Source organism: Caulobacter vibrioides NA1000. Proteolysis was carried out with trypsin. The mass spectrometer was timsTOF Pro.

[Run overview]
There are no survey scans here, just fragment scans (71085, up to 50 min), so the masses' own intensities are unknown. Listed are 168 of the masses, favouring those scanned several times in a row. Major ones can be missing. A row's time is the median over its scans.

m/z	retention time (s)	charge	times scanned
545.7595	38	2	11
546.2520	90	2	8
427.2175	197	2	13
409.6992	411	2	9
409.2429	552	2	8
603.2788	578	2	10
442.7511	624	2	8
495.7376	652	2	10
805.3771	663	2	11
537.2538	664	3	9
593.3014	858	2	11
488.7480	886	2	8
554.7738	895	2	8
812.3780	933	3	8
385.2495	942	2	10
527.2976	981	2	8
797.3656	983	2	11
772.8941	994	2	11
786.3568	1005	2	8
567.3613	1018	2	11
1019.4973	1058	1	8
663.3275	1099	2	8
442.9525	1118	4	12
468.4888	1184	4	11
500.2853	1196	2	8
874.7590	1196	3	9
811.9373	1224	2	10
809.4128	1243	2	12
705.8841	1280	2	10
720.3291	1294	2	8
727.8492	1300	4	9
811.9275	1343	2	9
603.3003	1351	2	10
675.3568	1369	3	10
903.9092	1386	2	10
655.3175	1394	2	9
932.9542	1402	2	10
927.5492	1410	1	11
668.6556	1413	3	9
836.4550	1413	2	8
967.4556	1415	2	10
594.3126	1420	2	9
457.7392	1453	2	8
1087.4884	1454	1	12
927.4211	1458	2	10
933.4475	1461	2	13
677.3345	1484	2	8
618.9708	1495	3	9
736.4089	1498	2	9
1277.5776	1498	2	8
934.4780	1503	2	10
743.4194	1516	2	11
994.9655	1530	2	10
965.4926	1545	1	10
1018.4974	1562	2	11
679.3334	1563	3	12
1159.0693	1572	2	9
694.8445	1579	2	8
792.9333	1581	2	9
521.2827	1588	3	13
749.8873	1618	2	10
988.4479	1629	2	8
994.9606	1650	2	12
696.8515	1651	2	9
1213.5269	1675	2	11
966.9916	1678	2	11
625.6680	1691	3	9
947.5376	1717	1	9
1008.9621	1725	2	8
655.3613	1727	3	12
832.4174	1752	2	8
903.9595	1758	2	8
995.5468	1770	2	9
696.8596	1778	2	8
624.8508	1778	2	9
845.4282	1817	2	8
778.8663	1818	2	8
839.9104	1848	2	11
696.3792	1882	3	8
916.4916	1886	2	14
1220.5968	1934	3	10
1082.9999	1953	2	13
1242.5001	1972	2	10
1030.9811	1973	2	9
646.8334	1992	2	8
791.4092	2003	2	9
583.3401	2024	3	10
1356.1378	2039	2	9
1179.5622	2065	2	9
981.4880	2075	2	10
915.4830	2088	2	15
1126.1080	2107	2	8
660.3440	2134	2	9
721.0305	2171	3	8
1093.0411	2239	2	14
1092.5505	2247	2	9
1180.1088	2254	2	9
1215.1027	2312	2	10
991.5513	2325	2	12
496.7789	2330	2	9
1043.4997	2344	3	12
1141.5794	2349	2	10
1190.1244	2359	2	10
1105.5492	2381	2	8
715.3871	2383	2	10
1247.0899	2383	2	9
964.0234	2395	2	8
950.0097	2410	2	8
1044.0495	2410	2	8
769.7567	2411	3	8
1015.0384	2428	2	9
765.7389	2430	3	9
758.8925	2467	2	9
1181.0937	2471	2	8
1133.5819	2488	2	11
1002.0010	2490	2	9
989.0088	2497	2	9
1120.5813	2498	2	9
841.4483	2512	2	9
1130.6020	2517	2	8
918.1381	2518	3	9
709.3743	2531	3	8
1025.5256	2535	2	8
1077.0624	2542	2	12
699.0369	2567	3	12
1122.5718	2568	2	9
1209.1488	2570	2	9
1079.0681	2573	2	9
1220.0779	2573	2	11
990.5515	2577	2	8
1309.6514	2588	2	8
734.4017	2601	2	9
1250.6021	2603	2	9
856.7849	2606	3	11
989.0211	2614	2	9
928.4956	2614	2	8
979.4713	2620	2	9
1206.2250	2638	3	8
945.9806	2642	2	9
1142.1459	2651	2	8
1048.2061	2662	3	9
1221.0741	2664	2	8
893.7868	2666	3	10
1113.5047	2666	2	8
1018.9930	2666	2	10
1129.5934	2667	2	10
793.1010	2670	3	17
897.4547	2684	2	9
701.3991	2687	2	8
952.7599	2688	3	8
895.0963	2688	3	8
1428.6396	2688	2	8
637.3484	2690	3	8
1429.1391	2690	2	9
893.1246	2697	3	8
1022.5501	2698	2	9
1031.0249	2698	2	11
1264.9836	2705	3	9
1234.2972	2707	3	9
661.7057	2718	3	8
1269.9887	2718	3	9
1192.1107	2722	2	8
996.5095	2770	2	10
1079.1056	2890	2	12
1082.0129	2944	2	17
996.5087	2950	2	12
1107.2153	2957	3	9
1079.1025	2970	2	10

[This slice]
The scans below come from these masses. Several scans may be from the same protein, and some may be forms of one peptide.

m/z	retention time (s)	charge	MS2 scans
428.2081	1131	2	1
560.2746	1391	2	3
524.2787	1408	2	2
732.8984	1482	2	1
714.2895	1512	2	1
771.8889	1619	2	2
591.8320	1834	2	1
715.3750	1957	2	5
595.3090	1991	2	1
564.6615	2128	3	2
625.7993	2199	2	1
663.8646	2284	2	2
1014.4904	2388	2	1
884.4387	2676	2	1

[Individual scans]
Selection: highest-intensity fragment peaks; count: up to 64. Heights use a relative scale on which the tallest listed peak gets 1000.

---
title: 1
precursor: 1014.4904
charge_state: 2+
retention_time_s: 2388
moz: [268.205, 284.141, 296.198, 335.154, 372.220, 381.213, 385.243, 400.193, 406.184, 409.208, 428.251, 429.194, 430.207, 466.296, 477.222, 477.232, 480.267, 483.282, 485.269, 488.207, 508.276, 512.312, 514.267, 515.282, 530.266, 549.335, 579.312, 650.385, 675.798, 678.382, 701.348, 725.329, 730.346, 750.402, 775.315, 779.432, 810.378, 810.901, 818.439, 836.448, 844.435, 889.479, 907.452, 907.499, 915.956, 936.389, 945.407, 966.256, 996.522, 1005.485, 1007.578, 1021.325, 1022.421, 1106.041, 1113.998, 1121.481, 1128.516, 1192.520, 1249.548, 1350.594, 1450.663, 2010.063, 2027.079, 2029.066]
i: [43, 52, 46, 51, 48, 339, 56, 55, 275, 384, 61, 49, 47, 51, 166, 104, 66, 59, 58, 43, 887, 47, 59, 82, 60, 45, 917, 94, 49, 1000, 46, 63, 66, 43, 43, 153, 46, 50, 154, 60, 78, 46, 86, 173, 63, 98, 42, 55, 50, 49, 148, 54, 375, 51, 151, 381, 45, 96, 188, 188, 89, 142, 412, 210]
Marked peaks: internal-PVV = 296.20 | y2 = 335.15 | a4 = 381.21 | y3 = 406.18 | b4 = 409.21 | y4 = 477.22 | b5 = 508.28 | b6 = 579.31 | a7 = 650.39 | y13^2 = 675.80 | b7 = 678.38 | y14^2 = 725.33 | b8 = 779.43 | y16^2 = 810.38 | b9-18 = 818.44 | b9 = 836.45 | b10-18 = 889.48 | b10 = 907.50 | parent-18^2 = 1005.49 | y9 = 1022.42 | y10 = 1121.48 | y11 = 1192.52 | y12 = 1249.55 | y13 = 1350.59
Peptide: (pyro)-QTPVVAVTGAVSDDEVAAC(cam)R, probability 99%

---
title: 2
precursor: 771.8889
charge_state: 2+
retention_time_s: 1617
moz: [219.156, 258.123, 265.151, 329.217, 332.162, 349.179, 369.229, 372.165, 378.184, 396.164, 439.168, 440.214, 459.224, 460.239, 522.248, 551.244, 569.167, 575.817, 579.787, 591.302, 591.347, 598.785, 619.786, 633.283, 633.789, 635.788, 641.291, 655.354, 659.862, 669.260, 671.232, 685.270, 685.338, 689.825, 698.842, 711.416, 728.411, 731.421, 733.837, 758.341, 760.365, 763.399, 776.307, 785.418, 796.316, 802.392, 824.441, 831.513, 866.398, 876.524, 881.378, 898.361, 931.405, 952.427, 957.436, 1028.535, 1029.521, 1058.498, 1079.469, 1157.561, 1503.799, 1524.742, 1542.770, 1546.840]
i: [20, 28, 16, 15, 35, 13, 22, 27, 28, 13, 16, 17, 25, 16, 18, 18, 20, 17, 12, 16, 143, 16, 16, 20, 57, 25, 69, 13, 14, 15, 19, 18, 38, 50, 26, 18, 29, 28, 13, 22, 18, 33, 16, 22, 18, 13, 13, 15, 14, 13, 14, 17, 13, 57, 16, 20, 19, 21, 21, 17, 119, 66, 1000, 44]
Marked peaks: y3-18 = 329.22 | y5 = 591.35 | b10^2 = 598.79 | b11-18^2 = 633.28 | b11-17^2 = 633.79 | b12-18^2 = 689.83 | b12^2 = 698.84 | y6 = 728.41 | b6 = 758.34 | y7 = 785.42 | b8 = 952.43 | y9 = 1028.54 | y10 = 1157.56 | parent = 1542.77
Peptide: KAWEQDGHPFSIK, probability 99%

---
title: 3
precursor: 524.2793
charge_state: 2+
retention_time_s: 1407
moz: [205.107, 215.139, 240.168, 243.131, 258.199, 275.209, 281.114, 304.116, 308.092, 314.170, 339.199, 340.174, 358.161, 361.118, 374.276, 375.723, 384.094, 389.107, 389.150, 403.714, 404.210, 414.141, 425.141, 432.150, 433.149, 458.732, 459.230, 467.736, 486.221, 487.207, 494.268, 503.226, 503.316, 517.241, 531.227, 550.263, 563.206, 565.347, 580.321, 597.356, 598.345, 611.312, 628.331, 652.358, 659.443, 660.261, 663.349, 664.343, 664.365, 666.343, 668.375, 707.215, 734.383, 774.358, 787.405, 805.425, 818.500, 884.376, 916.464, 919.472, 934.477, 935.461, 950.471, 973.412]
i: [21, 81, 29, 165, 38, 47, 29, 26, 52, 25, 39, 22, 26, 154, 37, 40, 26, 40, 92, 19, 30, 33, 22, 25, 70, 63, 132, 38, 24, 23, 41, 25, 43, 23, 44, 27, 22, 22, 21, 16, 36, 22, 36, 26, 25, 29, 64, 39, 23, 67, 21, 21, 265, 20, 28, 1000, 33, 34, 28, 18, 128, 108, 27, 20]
Marked peaks: -
Peptide: not identified

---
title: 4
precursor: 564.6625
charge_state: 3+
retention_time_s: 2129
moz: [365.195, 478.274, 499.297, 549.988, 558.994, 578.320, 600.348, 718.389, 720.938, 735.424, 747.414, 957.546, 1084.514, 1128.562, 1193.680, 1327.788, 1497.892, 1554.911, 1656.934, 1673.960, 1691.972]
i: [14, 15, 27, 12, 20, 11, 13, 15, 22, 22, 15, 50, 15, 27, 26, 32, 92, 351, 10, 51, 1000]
Marked peaks: b4 = 365.20 | b5 = 478.27 | y5 = 499.30 | parent-17^3 = 558.99 | y6 = 600.35 | b7-17 = 718.39 | y13^2 = 720.94 | b7 = 735.42 | y7 = 747.41 | y9 = 957.55 | b11 = 1193.68 | y12 = 1327.79 | y14 = 1497.89 | y15 = 1554.91 | parent = 1691.97
Peptide: HGGLLTRPIFTPAVGR, probability 99%

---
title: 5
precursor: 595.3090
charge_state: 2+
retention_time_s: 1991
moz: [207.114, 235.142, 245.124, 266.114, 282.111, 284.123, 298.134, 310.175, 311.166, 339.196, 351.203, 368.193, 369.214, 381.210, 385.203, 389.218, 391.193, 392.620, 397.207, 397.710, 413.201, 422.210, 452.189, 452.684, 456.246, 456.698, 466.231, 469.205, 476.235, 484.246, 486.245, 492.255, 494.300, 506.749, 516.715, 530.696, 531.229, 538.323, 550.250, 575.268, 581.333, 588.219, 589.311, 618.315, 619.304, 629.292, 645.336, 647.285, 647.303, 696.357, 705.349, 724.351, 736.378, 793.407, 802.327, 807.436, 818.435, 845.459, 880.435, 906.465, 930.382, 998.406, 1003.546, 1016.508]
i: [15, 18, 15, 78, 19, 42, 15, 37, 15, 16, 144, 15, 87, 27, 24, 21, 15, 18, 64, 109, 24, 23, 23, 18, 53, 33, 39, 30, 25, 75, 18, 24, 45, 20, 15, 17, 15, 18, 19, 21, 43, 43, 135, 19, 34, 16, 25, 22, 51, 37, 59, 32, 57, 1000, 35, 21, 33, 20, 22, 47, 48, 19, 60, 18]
Marked peaks: b3-18 = 266.11 | b3 = 284.12 | y2 = 310.18 | a4 = 369.21 | y3 = 381.21 | b4 = 397.21 | internal-IPDS = 413.20 | y4 = 494.30 | y5 = 581.33 | internal-PDSLAY = 647.30 | y6 = 696.36 | y7 = 793.41 | b9 = 880.44 | y9 = 1003.55
Peptide: EGPIPDSLAYK, probability 99%

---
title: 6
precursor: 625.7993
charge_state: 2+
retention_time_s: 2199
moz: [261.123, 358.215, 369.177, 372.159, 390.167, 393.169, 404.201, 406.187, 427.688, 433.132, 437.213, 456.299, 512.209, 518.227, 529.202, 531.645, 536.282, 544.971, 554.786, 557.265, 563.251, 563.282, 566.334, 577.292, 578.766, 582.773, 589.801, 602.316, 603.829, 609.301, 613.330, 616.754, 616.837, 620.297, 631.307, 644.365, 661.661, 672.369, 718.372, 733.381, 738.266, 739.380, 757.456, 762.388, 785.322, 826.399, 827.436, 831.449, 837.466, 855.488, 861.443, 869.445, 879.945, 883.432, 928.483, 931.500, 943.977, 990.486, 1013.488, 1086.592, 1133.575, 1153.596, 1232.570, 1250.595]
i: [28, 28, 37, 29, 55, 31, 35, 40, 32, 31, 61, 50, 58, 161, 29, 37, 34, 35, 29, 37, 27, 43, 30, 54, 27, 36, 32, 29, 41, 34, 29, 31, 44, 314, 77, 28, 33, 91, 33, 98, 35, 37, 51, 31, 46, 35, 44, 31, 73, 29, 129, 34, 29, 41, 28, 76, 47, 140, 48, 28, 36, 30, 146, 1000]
Marked peaks: b2 = 261.12 | b3-18 = 372.16 | b3 = 390.17 | b4 = 518.23 | y5 = 563.28 | y6 = 620.30 | b5 = 631.31 | y7 = 733.38 | y8 = 861.44 | y9 = 990.49 | parent = 1250.60
Peptide: PYEQLGSETAR, probability 90%

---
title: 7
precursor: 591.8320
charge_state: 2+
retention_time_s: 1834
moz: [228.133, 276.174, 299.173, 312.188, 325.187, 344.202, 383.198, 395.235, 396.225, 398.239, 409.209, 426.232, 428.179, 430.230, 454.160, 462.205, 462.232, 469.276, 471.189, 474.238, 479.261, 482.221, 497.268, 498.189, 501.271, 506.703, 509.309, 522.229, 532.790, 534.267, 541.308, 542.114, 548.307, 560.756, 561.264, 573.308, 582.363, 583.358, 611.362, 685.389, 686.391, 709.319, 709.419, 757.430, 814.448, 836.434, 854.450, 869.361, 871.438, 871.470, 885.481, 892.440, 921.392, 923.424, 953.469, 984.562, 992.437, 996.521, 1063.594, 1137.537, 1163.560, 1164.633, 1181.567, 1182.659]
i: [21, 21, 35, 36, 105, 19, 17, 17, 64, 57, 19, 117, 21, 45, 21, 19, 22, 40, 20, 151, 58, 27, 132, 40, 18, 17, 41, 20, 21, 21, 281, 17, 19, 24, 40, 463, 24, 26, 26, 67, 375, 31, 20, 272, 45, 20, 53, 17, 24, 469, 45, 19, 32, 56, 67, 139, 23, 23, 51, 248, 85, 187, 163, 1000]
Marked peaks: internal-IN = 228.13 | b3 = 312.19 | internal-PIN = 325.19 | internal-PINA = 396.23 | a4 = 398.24 | b4-17 = 409.21 | b4 = 426.23 | a5 = 469.28 | y5 = 474.24 | b5-18 = 479.26 | b5 = 497.27 | internal-PINAI = 509.31 | y11-17^2 = 532.79 | y11^2 = 541.31 | y6 = 573.31 | y7 = 686.39 | b7 = 709.42 | y8 = 757.43 | y9-17 = 854.45 | y9 = 871.47 | y10 = 984.56 | parent = 1182.66
Peptide: TPINAIVNGAGR, probability 99%

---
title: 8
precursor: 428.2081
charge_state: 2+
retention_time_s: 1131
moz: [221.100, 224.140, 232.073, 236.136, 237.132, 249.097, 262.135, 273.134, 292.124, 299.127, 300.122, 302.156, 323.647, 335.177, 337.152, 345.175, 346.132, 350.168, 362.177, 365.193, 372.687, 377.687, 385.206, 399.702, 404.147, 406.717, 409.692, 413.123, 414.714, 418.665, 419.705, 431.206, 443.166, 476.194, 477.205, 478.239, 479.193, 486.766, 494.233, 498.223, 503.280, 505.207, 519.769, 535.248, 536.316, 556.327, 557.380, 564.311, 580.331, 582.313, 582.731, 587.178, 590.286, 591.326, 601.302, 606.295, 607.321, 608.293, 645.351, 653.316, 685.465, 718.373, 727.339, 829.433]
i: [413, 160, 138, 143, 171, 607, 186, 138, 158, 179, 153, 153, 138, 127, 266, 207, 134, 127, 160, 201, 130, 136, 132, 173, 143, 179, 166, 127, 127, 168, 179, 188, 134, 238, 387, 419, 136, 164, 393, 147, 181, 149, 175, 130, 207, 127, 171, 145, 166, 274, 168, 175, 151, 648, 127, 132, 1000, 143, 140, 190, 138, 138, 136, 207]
Marked peaks: -
Peptide: none found

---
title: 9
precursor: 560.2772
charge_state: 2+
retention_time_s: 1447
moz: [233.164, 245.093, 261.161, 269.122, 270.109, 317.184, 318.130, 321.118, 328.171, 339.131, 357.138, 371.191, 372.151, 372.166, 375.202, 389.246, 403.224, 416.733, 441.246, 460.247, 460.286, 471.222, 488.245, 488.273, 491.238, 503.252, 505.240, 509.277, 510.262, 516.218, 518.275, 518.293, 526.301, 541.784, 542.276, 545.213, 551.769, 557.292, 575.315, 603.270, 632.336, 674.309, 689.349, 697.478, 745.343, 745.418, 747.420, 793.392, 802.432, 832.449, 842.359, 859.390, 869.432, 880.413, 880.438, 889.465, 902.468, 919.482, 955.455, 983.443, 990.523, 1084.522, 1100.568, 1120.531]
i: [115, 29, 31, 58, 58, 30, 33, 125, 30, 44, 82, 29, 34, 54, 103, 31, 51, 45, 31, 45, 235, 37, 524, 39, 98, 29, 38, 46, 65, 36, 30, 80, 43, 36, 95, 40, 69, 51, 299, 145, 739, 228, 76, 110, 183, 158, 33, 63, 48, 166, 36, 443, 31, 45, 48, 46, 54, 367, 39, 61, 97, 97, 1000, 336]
Marked peaks: a2 = 233.16 | b2 = 261.16 | internal-NAAD = 372.15 | b3 = 375.20 | y4-17 = 471.22 | y4 = 488.25 | y5 = 603.27 | y6 = 674.31 | y7 = 745.34 | y8-17 = 842.36 | y8 = 859.39 | y9-17 = 955.46
Peptide: FINAADPTDR, probability 99%
Likely interfering peptide: QASSLGDAITR, charge 2, m/z 559.79; its peaks: y4 = 460.29 | y5 = 575.32 | y6 = 632.34 | y7 = 745.42 | y8 = 832.45 | y9 = 919.48 | y10 = 990.52

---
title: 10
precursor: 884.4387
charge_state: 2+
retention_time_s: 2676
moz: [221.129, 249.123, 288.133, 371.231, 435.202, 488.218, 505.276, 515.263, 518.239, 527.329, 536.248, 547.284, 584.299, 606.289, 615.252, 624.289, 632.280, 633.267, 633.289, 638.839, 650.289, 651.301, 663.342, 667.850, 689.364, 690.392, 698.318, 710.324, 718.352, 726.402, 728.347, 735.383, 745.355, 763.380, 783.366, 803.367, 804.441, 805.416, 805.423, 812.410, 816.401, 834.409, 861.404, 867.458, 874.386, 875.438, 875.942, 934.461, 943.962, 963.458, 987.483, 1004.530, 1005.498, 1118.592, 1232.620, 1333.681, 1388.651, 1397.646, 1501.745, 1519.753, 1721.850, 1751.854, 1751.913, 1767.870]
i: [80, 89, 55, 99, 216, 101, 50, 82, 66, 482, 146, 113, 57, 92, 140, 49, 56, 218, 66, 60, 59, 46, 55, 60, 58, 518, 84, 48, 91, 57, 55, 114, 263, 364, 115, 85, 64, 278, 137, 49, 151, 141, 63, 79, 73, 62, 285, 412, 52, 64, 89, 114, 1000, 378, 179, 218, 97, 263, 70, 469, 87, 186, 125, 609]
Marked peaks: a2 = 221.13 | b2 = 249.12 | internal-WT = 288.13 | y4 = 371.23 | b3 = 435.20 | internal-WTNL = 515.26 | b4-18 = 518.24 | y5 = 527.33 | b4 = 536.25 | b5-18 = 632.28 | b5-17 = 633.27 | b5 = 650.29 | y6 = 690.39 | a6 = 735.38 | b6-18 = 745.36 | b6 = 763.38 | b13^2 = 783.37 | y7 = 805.42 | b7-18 = 816.40 | b7 = 834.41 | parent-18^2 = 875.44 | y8 = 934.46 | b8 = 963.46 | y9-18 = 987.48 | y9 = 1005.50 | y10 = 1118.59 | y11 = 1232.62 | y12 = 1333.68 | b11 = 1397.65 | y13-18 = 1501.75 | y13 = 1519.75 | parent = 1767.87
Peptide: TFWTNLAEDYRPAAL, probability 99%

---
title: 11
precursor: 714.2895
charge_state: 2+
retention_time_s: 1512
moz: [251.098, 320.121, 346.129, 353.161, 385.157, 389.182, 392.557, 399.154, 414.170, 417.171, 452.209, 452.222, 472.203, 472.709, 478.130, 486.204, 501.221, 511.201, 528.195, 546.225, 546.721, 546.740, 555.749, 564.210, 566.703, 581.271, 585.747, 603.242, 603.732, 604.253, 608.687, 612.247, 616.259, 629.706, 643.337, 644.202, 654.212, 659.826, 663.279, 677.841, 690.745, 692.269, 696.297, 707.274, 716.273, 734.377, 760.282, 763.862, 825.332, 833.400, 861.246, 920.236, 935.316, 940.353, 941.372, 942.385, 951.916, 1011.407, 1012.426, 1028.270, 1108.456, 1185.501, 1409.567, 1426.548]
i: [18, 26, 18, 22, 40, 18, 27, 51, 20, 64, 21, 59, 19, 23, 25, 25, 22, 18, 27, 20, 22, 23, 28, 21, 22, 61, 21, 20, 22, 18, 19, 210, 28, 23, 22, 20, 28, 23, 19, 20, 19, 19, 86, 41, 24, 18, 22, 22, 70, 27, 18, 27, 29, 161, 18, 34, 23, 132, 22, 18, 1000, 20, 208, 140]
Marked peaks: b3 = 320.12 | a4 = 389.18 | internal-DPAD = 399.15 | b4 = 417.17 | y3 = 452.22 | internal-PADED = 528.20 | y9-17^2 = 546.23 | y4 = 581.27 | b6 = 603.24 | y10-17^2 = 603.73 | y10^2 = 612.25 | y5 = 696.30 | y6 = 825.33 | y7 = 940.35 | y8 = 1011.41 | y9 = 1108.46
Peptide: GFDPADEDEYNR, probability 99%

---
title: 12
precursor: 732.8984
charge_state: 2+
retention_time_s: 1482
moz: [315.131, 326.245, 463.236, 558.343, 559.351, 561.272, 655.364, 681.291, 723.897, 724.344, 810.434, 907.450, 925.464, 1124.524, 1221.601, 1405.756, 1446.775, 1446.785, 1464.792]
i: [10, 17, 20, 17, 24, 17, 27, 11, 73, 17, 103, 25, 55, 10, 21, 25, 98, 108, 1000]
Marked peaks: b3 = 326.25 | y7^2 = 463.24 | y4 = 558.34 | y9-18^2 = 561.27 | b6 = 655.36 | parent-18^2 = 723.90 | y6 = 810.43 | b8 = 907.45 | y7 = 925.46 | y10-17 = 1221.60 | parent = 1464.79
Peptide: ILVVDDHDINRR, probability 90%

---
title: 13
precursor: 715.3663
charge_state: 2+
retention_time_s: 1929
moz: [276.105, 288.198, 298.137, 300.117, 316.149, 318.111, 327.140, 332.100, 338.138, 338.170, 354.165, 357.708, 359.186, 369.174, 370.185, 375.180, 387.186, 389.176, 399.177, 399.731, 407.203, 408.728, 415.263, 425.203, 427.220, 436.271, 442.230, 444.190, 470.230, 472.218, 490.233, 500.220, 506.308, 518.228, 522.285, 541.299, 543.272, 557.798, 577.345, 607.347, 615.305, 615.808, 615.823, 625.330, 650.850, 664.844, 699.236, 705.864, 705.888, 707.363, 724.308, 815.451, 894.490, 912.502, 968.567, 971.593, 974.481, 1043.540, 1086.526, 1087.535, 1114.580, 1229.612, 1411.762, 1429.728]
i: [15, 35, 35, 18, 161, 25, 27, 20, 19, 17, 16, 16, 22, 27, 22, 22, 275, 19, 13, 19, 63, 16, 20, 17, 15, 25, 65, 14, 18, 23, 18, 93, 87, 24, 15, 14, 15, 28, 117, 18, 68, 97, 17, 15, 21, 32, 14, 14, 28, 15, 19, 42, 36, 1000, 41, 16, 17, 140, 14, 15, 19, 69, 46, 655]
Marked peaks: y2 = 288.20 | b3-18 = 298.14 | b3 = 316.15 | internal-DAM = 318.11 | y6^2 = 357.71 | b4-18 = 369.17 | b4 = 387.19 | internal-PTHA = 407.20 | a5 = 490.23 | b5-18 = 500.22 | y4 = 506.31 | b5 = 518.23 | y9^2 = 522.29 | y10^2 = 557.80 | y5 = 577.35 | y11^2 = 615.31 | y11^2+i = 615.81 | y12^2 = 664.84 | y7 = 815.45 | y8-18 = 894.49 | y8 = 912.50 | y9 = 1043.54 | y10 = 1114.58 | y11 = 1229.61 | parent = 1429.73
Peptide: TVDAMPTHAAFLR, probability 99%

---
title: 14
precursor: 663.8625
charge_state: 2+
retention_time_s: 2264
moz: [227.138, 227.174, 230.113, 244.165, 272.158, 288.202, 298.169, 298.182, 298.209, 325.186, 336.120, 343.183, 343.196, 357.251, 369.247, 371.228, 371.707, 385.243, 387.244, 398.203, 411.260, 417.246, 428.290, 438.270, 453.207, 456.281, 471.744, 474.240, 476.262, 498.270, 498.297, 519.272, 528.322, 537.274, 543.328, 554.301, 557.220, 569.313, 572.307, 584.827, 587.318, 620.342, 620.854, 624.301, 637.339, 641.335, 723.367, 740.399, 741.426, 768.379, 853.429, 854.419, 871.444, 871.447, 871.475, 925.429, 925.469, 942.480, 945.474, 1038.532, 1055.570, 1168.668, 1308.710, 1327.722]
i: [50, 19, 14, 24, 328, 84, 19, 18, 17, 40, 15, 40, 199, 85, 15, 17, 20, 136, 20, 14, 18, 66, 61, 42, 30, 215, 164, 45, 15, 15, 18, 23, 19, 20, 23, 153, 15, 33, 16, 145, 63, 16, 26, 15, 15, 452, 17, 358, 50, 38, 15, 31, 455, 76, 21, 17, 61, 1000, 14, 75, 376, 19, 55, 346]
Marked peaks: internal-LI = 227.17 | a3 = 244.17 | b3 = 272.16 | y2 = 288.20 | a4 = 357.25 | internal-ALIA = 369.25 | b4 = 385.24 | y3 = 417.25 | b5-18 = 438.27 | internal-VSHE = 453.21 | b5 = 456.28 | y8^2 = 471.74 | y9-18^2 = 519.27 | y4-17 = 537.27 | y4 = 554.30 | b6-18 = 569.31 | y10^2 = 584.83 | b6 = 587.32 | y11^2 = 620.34 | y5-17 = 624.30 | y5 = 641.34 | y6-17 = 723.37 | y6 = 740.40 | y7-18 = 853.43 | y7-17 = 854.42 | y7 = 871.45 | y8-17 = 925.47 | y8 = 942.48 | y9-17 = 1038.53 | y9 = 1055.57 | y10 = 1168.67
Peptide: SALIAMVSHELR, probability 99%

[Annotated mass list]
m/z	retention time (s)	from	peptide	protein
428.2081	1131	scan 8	unassigned	-
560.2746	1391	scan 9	FINAADPTDR	histidine kinase (A0A0H3C7D7)
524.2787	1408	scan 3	unassigned	-
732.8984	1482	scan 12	ILVVDDHDINRR	histidine kinase (A0A0H3C7D7)
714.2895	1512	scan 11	GFDPADEDEYNR	Tryptophan halogenase (A0A0H3CBS9)
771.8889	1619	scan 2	KAWEQDGHPFSIK	STAS domain protein (A0A0H3C3R0)
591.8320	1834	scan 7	TPINAIVNGAGR	histidine kinase (A0A0H3C7D7)
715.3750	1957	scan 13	TVDAMPTHAAFLR	Tryptophan halogenase (A0A0H3CBS9)
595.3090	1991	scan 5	EGPIPDSLAYK	Tryptophan halogenase (A0A0H3CBS9)
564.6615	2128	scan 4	HGGLLTRPIFTPAVGR	argC
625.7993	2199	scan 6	PYEQLGSETAR	histidine kinase (A0A0H3C7D7)
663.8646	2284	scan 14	SALIAMVSHELR	histidine kinase (A0A0H3C7D7)
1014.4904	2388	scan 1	(pyro)-QTPVVAVTGAVSDDEVAAC(cam)R	histidine kinase (A0A0H3C7D7)
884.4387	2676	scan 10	TFWTNLAEDYRPAAL	histidine kinase (A0A0H3C7D7)

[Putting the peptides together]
- Scans 1, 6, 7, 9, 10, 12 and 14: 7 peptides of histidine kinase (CCNA_01777, A0A0H3C7D7). These scans cover residues 7-21, 71-80, 205-228, 368-378, 447-458 and 518-537 of its 560 residues.
- Scans 5, 11 and 13: 3 peptides of Tryptophan halogenase (CCNA_02896, A0A0H3CBS9). These scans cover residues 364-375, 408-418 and 481-493 of its 502 residues.